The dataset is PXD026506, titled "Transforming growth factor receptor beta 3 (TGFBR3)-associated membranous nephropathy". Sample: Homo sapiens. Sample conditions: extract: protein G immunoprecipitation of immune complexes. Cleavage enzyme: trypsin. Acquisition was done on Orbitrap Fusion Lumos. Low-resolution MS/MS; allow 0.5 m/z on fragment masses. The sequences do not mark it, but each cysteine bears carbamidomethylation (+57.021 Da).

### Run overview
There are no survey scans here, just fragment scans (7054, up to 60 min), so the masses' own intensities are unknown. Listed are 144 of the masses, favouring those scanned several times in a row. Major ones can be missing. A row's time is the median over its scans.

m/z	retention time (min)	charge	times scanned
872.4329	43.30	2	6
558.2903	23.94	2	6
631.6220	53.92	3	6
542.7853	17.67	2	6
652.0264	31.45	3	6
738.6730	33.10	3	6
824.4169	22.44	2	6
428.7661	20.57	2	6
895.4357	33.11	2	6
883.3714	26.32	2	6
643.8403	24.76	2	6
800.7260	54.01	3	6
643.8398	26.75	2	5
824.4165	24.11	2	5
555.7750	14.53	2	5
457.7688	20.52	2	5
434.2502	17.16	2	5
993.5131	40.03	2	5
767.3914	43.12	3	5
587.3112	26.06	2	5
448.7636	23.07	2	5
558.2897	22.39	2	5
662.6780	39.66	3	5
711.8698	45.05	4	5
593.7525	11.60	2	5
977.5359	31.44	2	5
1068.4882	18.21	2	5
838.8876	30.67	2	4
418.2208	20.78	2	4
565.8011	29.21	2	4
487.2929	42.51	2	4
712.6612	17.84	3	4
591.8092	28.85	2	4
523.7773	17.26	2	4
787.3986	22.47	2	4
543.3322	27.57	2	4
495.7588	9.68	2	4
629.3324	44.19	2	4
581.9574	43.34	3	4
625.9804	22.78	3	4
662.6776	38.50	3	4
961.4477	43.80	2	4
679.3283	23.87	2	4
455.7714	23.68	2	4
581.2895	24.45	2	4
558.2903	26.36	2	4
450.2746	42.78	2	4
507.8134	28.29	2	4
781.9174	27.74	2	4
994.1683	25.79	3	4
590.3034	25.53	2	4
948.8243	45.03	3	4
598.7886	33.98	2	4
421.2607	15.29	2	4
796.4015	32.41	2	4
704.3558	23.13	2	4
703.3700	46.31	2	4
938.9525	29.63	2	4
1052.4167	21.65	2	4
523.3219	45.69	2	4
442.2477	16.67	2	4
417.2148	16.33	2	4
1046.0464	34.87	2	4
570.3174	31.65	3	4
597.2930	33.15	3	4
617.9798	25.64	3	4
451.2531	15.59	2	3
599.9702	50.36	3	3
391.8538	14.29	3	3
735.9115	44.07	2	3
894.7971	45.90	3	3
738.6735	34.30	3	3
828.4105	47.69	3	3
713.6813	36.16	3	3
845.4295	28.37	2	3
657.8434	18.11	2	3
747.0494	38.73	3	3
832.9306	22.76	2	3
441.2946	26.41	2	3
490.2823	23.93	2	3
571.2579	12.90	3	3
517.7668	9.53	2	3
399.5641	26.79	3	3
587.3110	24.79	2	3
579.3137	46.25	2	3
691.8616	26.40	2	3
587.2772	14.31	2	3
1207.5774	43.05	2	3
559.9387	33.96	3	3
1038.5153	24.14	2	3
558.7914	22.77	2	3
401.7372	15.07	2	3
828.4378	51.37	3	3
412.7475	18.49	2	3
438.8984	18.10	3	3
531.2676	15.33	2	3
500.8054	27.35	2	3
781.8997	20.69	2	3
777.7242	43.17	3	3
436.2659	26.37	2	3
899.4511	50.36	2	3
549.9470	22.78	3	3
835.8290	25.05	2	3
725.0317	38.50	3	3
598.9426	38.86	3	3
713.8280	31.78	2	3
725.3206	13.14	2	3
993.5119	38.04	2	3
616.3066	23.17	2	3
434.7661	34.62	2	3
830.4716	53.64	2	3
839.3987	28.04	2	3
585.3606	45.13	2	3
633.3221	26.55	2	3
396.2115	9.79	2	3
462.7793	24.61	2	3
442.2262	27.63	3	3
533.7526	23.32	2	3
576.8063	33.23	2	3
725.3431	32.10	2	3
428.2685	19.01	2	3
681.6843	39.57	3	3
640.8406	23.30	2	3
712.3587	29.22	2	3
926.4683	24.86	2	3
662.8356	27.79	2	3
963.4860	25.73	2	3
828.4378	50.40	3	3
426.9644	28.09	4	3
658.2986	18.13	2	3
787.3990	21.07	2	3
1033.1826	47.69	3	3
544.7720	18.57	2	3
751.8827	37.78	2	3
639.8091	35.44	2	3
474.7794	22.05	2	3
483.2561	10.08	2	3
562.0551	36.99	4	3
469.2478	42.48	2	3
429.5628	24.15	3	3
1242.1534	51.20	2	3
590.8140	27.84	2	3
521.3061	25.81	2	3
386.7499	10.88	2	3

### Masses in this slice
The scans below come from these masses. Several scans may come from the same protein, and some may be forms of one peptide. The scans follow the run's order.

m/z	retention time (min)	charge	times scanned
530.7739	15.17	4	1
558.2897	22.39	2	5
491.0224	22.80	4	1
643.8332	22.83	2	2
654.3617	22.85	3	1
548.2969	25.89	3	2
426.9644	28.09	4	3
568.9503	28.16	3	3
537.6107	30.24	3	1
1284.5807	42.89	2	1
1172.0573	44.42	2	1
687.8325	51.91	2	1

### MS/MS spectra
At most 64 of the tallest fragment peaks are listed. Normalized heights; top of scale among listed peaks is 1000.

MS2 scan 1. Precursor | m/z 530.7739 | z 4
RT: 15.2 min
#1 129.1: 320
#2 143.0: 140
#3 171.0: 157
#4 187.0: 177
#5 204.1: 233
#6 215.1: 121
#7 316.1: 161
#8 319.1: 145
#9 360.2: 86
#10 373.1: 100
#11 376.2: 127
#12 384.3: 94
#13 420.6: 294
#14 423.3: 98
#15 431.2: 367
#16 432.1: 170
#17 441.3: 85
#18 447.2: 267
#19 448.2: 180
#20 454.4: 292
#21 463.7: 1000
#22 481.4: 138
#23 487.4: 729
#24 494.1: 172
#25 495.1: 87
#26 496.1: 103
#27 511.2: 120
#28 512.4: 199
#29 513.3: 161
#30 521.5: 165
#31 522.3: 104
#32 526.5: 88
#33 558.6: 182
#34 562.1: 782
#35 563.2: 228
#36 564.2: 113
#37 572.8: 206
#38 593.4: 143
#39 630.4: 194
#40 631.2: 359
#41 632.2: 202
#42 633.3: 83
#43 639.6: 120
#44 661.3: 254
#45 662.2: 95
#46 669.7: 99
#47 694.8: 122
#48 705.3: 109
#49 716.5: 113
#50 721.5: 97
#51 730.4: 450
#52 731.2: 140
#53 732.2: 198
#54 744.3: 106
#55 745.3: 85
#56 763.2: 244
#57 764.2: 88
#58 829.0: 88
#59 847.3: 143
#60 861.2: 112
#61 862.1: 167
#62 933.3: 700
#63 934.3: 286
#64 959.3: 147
Candidates, best first:
1) EQLDSSNSTIAILQTEKDK [40%]
From: General vesicular transport factor p115 (USO1, O60763), if the peptide is right
Annotation: 129.1 is y1-H2O | 431.2 is y7++ or b8++ | 630.4 is y11++ or b12++ | 730.4 is y6-H2O or y13++ | 861.2 is b8 or y7 | 526.5 is p-H2O++++

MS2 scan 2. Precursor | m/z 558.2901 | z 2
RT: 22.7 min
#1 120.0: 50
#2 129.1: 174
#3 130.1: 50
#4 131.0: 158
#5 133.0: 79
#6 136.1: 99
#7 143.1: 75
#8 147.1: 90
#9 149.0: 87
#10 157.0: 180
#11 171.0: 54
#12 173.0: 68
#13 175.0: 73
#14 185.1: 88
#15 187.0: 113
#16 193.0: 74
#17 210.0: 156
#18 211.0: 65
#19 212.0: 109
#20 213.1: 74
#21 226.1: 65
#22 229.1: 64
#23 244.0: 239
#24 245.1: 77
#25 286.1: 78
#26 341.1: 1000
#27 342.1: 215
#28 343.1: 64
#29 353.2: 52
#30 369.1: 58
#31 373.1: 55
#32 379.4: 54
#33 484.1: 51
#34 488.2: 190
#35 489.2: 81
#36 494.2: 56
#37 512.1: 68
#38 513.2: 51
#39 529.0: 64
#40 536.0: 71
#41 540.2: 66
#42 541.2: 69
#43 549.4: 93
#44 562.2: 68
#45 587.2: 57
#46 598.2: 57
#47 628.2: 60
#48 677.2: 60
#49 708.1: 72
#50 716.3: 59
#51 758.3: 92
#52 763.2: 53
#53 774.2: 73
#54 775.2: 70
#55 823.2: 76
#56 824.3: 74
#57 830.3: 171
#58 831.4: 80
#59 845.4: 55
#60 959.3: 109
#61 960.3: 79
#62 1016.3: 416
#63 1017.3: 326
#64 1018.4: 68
Candidates, best first:
1) VGEDQVFPPK [99%]
From: Transforming growth factor beta receptor type 3 (TGFBR3, Q03167)
Annotation: 147.1 is y1 | 244.0 is y2 | 341.1 is y3 | 488.2 is y4 | 587.2 is y5 | 830.3 is y7 | 959.3 is y8 | 1016.3 is y9 | 157.0 is b2 | 286.1 is b3 | 529.0 is b5 | 628.2 is b6 | 775.2 is b7 | 226.1 is y2-H2O | 512.1 is b5-NH3 | 758.3 is b7-NH3 | 373.1 is a4 | 129.1 is a2 or y1-H2O | 549.4 is p-H2O++ | 120.0 is imm F | 489.2 is y4 iso1 | 831.4 is y7 iso1 | 960.3 is y8 iso1 | 1017.3 is y9 iso1

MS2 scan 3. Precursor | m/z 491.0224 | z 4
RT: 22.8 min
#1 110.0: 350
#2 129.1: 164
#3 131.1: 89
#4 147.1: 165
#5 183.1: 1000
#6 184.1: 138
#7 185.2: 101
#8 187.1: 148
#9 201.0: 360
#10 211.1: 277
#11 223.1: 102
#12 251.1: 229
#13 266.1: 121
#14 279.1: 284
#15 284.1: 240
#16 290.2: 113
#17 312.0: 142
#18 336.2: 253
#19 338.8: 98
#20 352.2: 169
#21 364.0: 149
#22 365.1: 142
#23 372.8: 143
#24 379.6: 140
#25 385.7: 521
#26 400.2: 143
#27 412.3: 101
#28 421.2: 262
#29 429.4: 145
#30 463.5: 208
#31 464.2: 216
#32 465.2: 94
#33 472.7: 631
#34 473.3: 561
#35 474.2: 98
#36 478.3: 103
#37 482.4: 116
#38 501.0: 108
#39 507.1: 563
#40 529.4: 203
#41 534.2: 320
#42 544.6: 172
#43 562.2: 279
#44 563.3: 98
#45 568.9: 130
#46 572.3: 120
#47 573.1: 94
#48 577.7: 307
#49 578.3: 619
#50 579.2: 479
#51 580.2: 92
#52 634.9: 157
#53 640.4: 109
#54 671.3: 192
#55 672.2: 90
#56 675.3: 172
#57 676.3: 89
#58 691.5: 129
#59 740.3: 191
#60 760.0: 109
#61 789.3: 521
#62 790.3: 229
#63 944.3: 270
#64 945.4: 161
Candidates, best first:
1) EVTLHLNPISSVHIHHK [99%]
From: Transforming growth factor beta receptor type 3 (TGFBR3, Q03167)
Annotation: 147.1 is y1 | 284.1 is y2 | 421.2 is y3 | 534.2 is y4 | 671.3 is y5 | 336.2 is y5++ | 472.7 is y8++ | 529.4 is y9++ | 577.7 is y10++ | 634.9 is y11++ | 691.5 is y12++ | 760.0 is y13++ | 507.1 is y13+++ | 129.1 is y1-H2O | 266.1 is y2-H2O | 562.2 is b5-H2O | 675.3 is b6-H2O | 789.3 is b7-H2O | 201.0 is a2 | 211.1 is b2-H2O or y3++ | 385.7 is y10+++ or y6++ | 110.0 is imm H | 563.3 is b5-H2O iso1 | 672.2 is y5 iso1 | 676.3 is b6-H2O iso1 | 790.3 is b7-H2O iso1

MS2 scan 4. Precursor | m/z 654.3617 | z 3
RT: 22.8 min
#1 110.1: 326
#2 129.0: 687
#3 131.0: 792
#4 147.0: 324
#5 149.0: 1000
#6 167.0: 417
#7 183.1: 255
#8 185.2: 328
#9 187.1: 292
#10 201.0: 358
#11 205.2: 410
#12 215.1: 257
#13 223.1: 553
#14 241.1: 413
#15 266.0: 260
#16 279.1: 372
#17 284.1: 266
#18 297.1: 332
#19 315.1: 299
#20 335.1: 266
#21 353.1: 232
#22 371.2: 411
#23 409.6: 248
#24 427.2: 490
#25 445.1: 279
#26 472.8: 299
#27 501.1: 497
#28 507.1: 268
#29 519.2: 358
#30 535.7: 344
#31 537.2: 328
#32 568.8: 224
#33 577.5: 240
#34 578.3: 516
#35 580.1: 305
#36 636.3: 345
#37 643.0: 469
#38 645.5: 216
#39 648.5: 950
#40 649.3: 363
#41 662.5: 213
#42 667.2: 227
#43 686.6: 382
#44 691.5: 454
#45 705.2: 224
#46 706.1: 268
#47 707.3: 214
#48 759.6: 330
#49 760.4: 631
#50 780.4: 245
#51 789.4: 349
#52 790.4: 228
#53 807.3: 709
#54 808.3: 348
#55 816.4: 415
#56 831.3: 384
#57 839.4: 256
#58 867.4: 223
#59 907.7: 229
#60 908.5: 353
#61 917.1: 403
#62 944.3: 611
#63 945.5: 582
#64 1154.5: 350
The same neutral mass as scan 3, at another charge and at about the same time. Shared peaks include that scan's y1, y2, y8++, y12++, y13++ and y13+++.
Candidates, best first:
1) EVTLHLNPISSVHIHHK [99%]
From: Transforming growth factor beta receptor type 3 (TGFBR3, Q03167)
Annotation: 147.0 is y1 | 284.1 is y2 | 472.8 is y8++ | 1154.5 is y10 | 691.5 is y12++ | 760.4 is y13++ | 507.1 is y13+++ | 816.4 is y14++ | 867.4 is y15++ | 580.1 is b5 | 807.3 is b7 | 908.5 is b16++ | 129.0 is y1-H2O | 266.0 is y2-H2O | 568.8 is y10-H2O++ | 201.0 is a2 | 578.3 is y10++ or y15+++ | 839.4 is b15++ or y7-H2O | 648.5 is p-H2O+++ | 110.1 is imm H | 808.3 is b7 iso1

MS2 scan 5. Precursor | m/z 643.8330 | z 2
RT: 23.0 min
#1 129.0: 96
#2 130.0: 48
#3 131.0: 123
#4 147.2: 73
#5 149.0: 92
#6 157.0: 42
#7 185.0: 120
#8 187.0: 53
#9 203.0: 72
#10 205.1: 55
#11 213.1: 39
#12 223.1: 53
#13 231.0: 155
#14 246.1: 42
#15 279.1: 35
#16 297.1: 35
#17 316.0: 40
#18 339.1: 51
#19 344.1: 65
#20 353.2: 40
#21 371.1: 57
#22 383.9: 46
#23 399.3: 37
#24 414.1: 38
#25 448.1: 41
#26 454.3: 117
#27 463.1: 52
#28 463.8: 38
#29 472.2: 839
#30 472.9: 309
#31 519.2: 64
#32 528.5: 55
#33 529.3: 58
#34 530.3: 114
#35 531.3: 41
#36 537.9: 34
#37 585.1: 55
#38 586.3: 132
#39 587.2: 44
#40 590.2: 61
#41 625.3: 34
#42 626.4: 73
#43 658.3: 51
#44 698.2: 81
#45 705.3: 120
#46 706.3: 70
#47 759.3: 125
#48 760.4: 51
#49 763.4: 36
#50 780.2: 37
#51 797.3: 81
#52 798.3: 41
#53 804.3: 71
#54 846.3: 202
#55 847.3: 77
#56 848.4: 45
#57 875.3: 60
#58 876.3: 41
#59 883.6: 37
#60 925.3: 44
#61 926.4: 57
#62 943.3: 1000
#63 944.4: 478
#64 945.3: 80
Candidates, best first:
1) DDIPSTQGNLVK [99%]
From: Transforming growth factor beta receptor type 3 (TGFBR3, Q03167)
Annotation: 147.2 is y1 | 246.1 is y2 | 530.3 is y5 | 658.3 is y6 | 759.3 is y7 | 846.3 is y8 | 943.3 is y9 | 472.2 is y9++ | 586.3 is y11++ | 231.0 is b2 | 344.1 is b3 | 129.0 is y1-H2O | 926.4 is y9-NH3 | 213.1 is b2-H2O | 797.3 is b8-NH3 | 203.0 is a2 | 316.0 is a3 | 531.3 is y5 iso1 | 760.4 is y7 iso1 | 798.3 is b8-NH3 iso1 | 847.3 is y8 iso1 | 944.4 is y9 iso1

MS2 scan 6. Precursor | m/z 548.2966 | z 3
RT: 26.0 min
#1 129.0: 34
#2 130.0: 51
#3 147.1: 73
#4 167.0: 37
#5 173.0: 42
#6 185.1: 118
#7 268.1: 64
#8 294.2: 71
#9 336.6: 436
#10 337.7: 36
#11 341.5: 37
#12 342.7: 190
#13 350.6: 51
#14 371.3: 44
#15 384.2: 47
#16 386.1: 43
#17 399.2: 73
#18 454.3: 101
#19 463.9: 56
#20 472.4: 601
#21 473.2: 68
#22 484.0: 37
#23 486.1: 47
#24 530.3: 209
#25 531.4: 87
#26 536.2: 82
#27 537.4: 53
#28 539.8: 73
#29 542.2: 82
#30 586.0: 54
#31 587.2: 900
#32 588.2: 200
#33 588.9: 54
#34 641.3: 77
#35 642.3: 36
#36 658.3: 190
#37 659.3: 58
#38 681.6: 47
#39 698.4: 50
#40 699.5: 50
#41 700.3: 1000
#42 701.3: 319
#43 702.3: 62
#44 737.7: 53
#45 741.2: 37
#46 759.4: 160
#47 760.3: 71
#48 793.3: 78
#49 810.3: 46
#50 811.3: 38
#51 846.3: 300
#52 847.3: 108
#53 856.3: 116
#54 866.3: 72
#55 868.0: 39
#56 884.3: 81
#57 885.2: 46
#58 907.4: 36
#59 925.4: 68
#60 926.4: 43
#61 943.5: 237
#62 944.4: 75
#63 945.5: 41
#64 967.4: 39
Compared with scan 5, this peptide measures about 356.22 Da heavier. Shared peaks include scan 5's y1, y5, y6, y7, y8, y9 and y9++. Shifted by that mass: scan 5's b2 to 587.2 (b5 here), b3 to 700.3 (b6 here).
Candidates, best first:
1) SIRDDIPSTQGNLVK [99%]
From: Transforming growth factor beta receptor type 3 (TGFBR3, Q03167)
Annotation: 147.1 is y1 | 530.3 is y5 | 658.3 is y6 | 759.4 is y7 | 846.3 is y8 | 943.5 is y9 | 472.4 is y9++ | 587.2 is b5 | 700.3 is b6 | 350.6 is b6++ | 399.2 is b7++ | 884.3 is b8 | 129.0 is y1-H2O | 130.0 is y1-NH3 | 925.4 is y9-H2O | 967.4 is b9-H2O | 173.0 is a2 | 542.2 is p-H2O+++ | 531.4 is y5 iso1 | 588.2 is b5 iso1 | 659.3 is y6 iso1 | 701.3 is b6 iso1 | 760.3 is y7 iso1 | 847.3 is y8 iso1 | 885.2 is b8 iso1 | 944.4 is y9 iso1

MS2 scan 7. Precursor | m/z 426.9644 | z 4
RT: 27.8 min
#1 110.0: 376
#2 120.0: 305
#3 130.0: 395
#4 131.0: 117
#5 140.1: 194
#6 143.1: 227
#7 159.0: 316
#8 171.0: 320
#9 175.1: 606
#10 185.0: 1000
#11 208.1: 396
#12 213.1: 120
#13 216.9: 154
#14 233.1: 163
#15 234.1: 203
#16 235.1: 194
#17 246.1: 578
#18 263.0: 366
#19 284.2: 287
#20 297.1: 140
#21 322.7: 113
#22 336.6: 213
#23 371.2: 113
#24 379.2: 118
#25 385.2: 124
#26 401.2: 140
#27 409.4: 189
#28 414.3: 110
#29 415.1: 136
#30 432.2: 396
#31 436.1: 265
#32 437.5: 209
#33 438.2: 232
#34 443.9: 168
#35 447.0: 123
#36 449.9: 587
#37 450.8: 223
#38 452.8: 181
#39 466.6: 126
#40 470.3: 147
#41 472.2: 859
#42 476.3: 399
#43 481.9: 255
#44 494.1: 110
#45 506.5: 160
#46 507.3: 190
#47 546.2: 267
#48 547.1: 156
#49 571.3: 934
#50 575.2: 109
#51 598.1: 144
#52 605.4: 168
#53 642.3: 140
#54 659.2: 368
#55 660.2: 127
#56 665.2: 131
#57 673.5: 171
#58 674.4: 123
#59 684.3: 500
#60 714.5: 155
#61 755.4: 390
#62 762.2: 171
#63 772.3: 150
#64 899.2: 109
Candidates, best first:
1) NFPHGNEHLLNWAR [99%]
From: Transforming growth factor beta receptor type 3 (TGFBR3, Q03167)
Annotation: 175.1 is y1 | 246.1 is y2 | 432.2 is y3 | 546.2 is y4 | 659.2 is y5 | 772.3 is y6 | 605.4 is y10++ | 449.9 is y11+++ | 415.1 is y3-NH3 | 642.3 is y5-NH3 | 571.3 is b10-H2O++ | 234.1 is a2 | 110.0 is imm H | 120.0 is imm F | 159.0 is imm W | 660.2 is y5 iso1

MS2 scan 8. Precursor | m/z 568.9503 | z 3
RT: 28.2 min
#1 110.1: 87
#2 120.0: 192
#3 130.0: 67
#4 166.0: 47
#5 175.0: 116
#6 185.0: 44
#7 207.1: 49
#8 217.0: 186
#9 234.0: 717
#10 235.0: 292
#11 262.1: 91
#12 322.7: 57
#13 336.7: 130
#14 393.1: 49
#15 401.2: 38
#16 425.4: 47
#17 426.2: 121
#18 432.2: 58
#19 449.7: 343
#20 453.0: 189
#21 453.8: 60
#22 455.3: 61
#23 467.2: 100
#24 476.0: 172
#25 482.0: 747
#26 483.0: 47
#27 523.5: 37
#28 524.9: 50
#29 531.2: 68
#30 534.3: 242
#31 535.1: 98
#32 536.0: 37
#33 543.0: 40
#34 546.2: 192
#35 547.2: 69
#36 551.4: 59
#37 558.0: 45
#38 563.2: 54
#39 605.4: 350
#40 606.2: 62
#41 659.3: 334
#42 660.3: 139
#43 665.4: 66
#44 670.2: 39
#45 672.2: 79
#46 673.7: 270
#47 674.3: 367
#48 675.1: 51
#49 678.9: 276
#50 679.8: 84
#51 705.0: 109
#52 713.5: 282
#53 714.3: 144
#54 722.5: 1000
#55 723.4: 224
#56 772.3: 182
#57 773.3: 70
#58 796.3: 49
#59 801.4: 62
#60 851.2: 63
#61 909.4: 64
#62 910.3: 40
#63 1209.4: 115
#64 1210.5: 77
The same neutral mass as scan 7, in a different charge state and at about the same time. Shared peaks include scan 7's y1, y3, y4, y5, y6, y10++ and y11+++.
Candidates, best first:
1) NFPHGNEHLLNWAR [99%]
From: Transforming growth factor beta receptor type 3 (TGFBR3, Q03167)
Annotation: 175.0 is y1 | 432.2 is y3 | 217.0 is y3++ | 546.2 is y4 | 659.3 is y5 | 772.3 is y6 | 909.4 is y7 | 455.3 is y7++ | 1209.4 is y10 | 605.4 is y10++ | 674.3 is y11++ | 449.7 is y11+++ | 722.5 is y12++ | 482.0 is y12+++ | 262.1 is b2 | 796.3 is b7 | 467.2 is b8++ | 713.5 is y12-H2O++ | 234.0 is a2 | 110.1 is imm H | 120.0 is imm F | 547.2 is y4 iso1 | 660.3 is y5 iso1 | 773.3 is y6 iso1 | 910.3 is y7 iso1 | 1210.5 is y10 iso1

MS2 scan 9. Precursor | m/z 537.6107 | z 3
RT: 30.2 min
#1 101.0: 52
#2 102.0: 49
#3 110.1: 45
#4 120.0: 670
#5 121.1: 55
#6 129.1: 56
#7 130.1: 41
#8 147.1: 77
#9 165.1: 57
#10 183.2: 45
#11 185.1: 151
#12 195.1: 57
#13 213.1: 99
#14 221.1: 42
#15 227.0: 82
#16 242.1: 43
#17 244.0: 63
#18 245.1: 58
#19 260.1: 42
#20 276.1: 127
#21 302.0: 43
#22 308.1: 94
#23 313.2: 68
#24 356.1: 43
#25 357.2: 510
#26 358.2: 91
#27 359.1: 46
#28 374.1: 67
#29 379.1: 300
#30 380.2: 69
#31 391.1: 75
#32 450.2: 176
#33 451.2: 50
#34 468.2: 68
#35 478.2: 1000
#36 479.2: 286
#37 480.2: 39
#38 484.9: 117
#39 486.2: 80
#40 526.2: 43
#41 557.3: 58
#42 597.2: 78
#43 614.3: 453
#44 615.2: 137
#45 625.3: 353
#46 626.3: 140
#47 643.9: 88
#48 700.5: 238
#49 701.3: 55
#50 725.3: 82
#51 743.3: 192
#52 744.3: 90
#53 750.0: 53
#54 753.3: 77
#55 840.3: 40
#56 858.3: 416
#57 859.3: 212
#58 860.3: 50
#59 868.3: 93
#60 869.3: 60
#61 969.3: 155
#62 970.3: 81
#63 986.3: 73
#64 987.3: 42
Candidates, best first:
1) HGLAVFQDEGAEPLK [99%]
From: Complement C4-A (C4A, P0C0L4) (or a close relative)
Annotation: 147.1 is y1 | 260.1 is y2 | 357.2 is y3 | 486.2 is y4 | 557.3 is y5 | 614.3 is y6 | 743.3 is y7 | 858.3 is y8 | 986.3 is y9 | 195.1 is b2 | 308.1 is b3 | 379.1 is b4 | 478.2 is b5 | 625.3 is b6 | 313.2 is b6++ | 753.3 is b7 | 868.3 is b8 | 129.1 is y1-H2O | 242.1 is y2-H2O | 468.2 is y4-H2O | 484.9 is y9-H2O++ | 450.2 is a5 | 120.0 is imm F | 358.2 is y3 iso1 | 380.2 is b4 iso1 | 479.2 is b5 iso1 | 615.2 is y6 iso1 | 626.3 is b6 iso1 | 744.3 is y7 iso1 | 859.3 is y8 iso1 | 869.3 is b8 iso1 | 987.3 is y9 iso1

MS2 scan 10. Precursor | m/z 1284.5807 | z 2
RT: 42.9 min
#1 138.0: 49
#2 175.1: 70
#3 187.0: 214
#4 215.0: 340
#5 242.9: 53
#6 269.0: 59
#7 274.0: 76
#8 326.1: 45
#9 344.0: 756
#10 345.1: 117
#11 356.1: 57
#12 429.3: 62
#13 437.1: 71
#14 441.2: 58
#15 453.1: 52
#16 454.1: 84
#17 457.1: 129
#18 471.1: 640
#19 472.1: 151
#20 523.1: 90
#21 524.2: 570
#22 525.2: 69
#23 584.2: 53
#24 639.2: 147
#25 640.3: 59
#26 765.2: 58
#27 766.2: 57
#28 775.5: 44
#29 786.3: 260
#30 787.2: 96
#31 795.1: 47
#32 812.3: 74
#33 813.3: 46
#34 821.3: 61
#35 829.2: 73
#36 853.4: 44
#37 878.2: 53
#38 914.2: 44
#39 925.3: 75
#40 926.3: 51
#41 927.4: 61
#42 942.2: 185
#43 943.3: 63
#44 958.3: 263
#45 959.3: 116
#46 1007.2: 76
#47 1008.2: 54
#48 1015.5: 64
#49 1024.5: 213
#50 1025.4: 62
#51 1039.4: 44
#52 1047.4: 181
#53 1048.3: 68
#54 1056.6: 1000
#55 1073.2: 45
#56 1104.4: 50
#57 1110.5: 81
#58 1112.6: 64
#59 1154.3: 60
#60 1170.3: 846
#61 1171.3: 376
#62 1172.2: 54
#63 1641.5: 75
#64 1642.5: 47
Candidates, best first:
1) TLEIP[+15.9949]GNSDPNMIPDGDFN[+0.9840]SYVR [55%]
2) TLEIPGNSDPNM[+15.9949]IPDGDFN[+0.9840]SYVR [30%]
3) TLEIPGNSDP[+15.9949]NMIPDGDFN[+0.9840]SYVR [10%]
The site of the modification is ambiguous.
From: Complement C4-A (C4A, P0C0L4) (or a close relative)
Annotation, assuming the first: 175.1 is y1 | 274.0 is y2 | 437.1 is y3 | 524.2 is y4 | 639.2 is y5 | 786.3 is y6 | 958.3 is y8 | 1073.2 is y9 | 1170.3 is y10 | 914.2 is y16++ | 1056.6 is y19++ | 215.0 is b2 | 344.0 is b3 | 457.1 is b4 | 943.3 is b9 | 1154.3 is b11 | 1047.4 is y19-H2O++ | 326.1 is b3-H2O | 925.3 is b9-H2O | 187.0 is a2 | 429.3 is a4 | 525.2 is y4 iso1 | 640.3 is y5 iso1 | 787.2 is y6 iso1 | 959.3 is y8 iso1 | 1171.3 is y10 iso1

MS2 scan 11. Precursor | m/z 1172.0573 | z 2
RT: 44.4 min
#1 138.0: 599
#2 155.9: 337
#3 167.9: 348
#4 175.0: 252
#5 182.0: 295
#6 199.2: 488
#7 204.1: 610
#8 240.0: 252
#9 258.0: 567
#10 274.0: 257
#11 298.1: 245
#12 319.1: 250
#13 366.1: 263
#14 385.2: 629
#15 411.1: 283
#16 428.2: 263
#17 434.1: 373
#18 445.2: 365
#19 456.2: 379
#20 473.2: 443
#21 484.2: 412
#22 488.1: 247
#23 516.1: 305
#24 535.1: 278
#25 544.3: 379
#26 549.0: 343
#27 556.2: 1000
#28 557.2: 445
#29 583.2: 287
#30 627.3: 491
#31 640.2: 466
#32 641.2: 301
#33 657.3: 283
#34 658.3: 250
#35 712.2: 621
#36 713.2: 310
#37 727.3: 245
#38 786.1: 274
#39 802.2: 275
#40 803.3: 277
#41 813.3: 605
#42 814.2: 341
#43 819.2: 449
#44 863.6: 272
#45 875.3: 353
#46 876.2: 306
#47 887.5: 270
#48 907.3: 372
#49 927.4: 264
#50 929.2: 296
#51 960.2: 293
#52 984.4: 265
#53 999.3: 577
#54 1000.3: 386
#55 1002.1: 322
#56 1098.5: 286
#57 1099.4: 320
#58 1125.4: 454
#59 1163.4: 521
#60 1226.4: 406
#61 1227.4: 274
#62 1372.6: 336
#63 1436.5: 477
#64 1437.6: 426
Candidates, best first:
1) WALDNGYSPITSYTM[+15.9949]APVANR [99%]
From: Transforming growth factor beta receptor type 3 (TGFBR3, Q03167)
Annotation: 175.0 is y1 | 556.2 is y5 | 627.3 is y6 | 875.3 is y8 | 1125.4 is y10 | 1226.4 is y11 | 1436.5 is y13 | 929.2 is y17++ | 258.0 is b2 | 657.3 is b6 | 907.3 is b8 | 863.6 is y16-H2O++ | 240.0 is b2-H2O | 583.2 is b5-NH3 | 640.2 is b6-NH3 | 802.2 is b7-H2O | 803.3 is b7-NH3 | 1099.4 is b10-H2O | 557.2 is y5 iso1 | 1227.4 is y11 iso1 | 1437.6 is y13 iso1

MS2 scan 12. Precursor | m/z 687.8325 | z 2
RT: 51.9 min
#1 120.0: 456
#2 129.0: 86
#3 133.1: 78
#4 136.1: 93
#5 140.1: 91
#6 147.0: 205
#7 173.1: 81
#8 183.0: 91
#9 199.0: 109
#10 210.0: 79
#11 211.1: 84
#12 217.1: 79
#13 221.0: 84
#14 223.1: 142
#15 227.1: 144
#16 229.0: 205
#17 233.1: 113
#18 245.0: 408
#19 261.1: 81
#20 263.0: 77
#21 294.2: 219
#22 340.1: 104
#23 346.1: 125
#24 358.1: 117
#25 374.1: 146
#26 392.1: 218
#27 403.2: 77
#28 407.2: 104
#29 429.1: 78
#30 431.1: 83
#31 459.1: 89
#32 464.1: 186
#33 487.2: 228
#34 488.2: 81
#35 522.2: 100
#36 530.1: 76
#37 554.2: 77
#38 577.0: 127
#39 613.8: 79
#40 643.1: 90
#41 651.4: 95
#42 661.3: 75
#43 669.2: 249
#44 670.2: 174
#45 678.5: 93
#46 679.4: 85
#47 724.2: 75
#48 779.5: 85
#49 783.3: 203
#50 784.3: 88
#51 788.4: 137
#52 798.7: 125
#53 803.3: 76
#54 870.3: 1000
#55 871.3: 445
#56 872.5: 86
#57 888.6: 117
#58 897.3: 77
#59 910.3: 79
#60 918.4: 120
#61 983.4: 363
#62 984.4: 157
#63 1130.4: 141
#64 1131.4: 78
Candidates, best first:
1) EDFLSNFDIFK [99%]
From: Sodium-coupled monocarboxylate transporter 1 (SLC5A8, Q8N695)
Annotation: 147.0 is y1 | 294.2 is y2 | 407.2 is y3 | 522.2 is y4 | 669.2 is y5 | 783.3 is y6 | 870.3 is y7 | 983.4 is y8 | 1130.4 is y9 | 245.0 is b2 | 392.1 is b3 | 129.0 is y1-H2O | 227.1 is b2-H2O | 374.1 is b3-H2O | 487.2 is b4-H2O | 217.1 is a2 | 120.0 is imm F | 488.2 is b4-H2O iso1 | 784.3 is y6 iso1 | 871.3 is y7 iso1 | 984.4 is y8 iso1 | 1131.4 is y9 iso1

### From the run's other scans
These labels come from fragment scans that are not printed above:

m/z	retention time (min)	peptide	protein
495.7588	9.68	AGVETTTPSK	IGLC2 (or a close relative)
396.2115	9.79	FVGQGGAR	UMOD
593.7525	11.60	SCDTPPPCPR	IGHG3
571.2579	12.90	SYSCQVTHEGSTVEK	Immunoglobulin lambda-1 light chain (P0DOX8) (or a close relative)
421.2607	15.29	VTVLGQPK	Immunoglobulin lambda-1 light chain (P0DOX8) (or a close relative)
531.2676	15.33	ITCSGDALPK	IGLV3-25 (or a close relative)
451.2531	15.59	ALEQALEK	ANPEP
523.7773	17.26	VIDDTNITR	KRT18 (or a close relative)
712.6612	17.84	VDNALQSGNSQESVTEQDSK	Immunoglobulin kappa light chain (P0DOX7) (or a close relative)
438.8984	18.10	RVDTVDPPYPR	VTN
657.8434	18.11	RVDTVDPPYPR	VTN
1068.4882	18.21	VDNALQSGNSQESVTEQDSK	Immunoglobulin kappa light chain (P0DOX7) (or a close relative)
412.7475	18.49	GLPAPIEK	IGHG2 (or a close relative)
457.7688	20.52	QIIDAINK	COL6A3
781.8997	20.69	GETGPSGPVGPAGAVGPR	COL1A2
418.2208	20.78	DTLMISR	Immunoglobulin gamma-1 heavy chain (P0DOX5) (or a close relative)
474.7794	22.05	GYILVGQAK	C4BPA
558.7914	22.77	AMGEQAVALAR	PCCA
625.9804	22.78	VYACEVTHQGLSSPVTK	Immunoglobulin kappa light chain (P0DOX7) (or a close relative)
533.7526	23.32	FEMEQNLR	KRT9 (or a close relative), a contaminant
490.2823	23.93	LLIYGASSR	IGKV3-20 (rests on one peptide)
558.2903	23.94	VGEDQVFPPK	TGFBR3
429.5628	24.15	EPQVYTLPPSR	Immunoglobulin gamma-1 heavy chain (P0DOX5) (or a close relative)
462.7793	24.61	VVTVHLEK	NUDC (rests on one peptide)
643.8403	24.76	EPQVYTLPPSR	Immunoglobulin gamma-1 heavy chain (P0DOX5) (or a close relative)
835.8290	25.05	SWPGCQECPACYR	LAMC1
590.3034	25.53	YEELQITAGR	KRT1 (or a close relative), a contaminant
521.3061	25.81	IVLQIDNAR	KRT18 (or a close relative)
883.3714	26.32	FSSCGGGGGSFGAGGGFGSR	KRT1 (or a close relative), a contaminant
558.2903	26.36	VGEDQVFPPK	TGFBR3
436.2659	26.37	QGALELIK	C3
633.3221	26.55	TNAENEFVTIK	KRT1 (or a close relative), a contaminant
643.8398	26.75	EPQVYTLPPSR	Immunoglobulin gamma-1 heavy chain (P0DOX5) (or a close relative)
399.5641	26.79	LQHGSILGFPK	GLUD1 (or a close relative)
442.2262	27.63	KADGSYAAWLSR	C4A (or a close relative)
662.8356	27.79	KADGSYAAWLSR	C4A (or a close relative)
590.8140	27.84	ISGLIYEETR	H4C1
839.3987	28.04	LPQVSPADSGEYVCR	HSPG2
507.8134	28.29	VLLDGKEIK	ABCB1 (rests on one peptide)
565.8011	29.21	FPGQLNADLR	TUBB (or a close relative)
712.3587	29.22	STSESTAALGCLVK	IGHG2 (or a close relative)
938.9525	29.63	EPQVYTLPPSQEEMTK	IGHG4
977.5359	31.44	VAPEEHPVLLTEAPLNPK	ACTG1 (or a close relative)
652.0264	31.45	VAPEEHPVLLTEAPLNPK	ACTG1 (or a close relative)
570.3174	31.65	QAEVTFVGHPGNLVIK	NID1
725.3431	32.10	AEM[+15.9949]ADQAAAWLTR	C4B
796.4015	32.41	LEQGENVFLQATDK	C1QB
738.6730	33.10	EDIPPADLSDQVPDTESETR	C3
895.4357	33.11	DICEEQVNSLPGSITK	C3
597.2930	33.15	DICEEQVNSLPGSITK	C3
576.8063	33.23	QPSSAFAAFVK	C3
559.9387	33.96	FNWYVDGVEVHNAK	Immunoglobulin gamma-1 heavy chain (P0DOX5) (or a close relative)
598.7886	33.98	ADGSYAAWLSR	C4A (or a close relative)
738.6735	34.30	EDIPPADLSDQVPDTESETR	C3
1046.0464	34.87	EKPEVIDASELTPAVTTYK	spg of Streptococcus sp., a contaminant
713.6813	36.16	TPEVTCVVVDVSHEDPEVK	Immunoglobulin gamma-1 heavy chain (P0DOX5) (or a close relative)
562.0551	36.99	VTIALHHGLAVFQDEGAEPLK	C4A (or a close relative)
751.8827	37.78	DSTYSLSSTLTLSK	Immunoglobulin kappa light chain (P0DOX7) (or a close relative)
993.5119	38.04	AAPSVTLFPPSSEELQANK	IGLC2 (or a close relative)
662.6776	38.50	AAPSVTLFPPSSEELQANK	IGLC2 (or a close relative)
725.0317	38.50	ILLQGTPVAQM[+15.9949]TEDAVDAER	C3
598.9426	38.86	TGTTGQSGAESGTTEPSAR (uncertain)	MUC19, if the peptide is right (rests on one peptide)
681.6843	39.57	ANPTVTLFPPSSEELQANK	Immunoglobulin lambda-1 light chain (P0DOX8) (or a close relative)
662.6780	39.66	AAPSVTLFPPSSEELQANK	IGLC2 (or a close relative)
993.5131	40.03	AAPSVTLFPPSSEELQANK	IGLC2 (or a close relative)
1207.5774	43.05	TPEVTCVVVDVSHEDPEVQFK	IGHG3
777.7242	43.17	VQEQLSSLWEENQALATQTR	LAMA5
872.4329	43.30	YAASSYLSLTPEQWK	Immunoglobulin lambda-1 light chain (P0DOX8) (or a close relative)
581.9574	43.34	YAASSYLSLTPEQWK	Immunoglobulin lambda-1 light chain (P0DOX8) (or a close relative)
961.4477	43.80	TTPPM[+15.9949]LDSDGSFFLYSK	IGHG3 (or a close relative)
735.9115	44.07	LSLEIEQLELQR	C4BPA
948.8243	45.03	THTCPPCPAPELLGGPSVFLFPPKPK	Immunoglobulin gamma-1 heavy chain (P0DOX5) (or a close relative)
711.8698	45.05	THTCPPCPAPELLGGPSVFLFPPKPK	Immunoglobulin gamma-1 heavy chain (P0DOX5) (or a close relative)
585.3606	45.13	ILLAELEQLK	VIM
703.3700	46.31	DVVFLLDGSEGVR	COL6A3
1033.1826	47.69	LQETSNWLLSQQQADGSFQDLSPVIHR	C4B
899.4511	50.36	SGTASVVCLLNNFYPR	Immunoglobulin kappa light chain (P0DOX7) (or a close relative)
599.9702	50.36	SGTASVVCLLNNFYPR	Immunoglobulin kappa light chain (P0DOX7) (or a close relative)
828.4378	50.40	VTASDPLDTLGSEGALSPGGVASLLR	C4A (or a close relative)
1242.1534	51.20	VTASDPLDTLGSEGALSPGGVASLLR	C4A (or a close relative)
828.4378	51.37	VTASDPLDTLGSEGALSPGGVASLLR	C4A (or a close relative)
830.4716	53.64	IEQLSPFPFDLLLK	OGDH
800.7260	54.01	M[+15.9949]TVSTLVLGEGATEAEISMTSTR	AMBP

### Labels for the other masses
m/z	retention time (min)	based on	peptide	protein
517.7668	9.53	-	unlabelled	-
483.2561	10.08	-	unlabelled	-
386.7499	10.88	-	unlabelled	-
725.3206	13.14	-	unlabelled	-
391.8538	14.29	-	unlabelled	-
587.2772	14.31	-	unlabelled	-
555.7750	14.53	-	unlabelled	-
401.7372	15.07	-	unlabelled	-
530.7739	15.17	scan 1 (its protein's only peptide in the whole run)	EQLDSSNSTIAILQTEKDK (only a guess)	USO1, if the peptide is right (rests on one peptide)
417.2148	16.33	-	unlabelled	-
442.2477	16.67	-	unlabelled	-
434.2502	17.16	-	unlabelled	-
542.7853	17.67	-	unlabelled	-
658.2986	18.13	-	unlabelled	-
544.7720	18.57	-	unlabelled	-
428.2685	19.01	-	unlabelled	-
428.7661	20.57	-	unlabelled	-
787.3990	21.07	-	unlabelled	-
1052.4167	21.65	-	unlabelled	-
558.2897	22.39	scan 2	VGEDQVFPPK	TGFBR3
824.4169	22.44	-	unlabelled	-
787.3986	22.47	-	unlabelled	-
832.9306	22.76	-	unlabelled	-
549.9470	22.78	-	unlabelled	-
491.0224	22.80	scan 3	EVTLHLNPISSVHIHHK	TGFBR3
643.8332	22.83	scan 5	DDIPSTQGNLVK	TGFBR3
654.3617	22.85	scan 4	EVTLHLNPISSVHIHHK	TGFBR3
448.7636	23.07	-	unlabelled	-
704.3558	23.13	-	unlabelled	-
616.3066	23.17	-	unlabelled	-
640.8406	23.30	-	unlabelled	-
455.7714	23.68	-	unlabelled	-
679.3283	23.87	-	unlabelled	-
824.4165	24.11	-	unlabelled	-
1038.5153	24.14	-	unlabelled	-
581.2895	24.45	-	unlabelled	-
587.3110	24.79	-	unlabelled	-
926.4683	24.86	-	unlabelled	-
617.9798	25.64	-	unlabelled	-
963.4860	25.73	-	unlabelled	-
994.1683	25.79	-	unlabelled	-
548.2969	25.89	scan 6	SIRDDIPSTQGNLVK	TGFBR3
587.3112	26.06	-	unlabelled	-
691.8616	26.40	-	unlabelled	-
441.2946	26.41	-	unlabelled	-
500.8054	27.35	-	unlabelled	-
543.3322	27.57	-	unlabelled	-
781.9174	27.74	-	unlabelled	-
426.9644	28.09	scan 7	NFPHGNEHLLNWAR	TGFBR3
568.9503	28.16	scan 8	NFPHGNEHLLNWAR	TGFBR3
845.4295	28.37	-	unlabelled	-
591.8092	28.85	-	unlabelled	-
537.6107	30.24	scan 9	HGLAVFQDEGAEPLK	C4A (or a close relative)
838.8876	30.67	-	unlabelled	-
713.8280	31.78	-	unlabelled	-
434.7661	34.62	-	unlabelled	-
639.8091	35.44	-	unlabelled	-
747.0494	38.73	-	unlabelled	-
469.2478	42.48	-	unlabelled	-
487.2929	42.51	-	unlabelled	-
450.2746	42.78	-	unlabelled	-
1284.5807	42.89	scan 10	TLEIP[+15.9949]GNSDPNMIPDGDFN[+0.9840]SYVR (site uncertain)	C4A (or a close relative)
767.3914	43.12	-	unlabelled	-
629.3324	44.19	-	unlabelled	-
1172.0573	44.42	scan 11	WALDNGYSPITSYTM[+15.9949]APVANR	TGFBR3
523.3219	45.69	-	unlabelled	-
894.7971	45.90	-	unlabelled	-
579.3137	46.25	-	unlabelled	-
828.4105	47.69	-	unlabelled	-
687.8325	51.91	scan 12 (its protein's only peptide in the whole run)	EDFLSNFDIFK	SLC5A8 (rests on one peptide)
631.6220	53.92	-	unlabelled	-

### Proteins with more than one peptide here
- Scans 2, 3, 4, 5, 6, 7, 8 and 11: 6 peptides of Transforming growth factor beta receptor type 3 (TGFBR3, Q03167). These scans cover residues 82-98, 152-165, 187-196 and 315-350 of its 851 residues.
- Scans 9 and 10: 2 peptides of Complement C4-A (C4A, P0C0L4). These scans cover residues 957-979 and 1151-1165 of its 1744 residues. Each could also come from a close relative.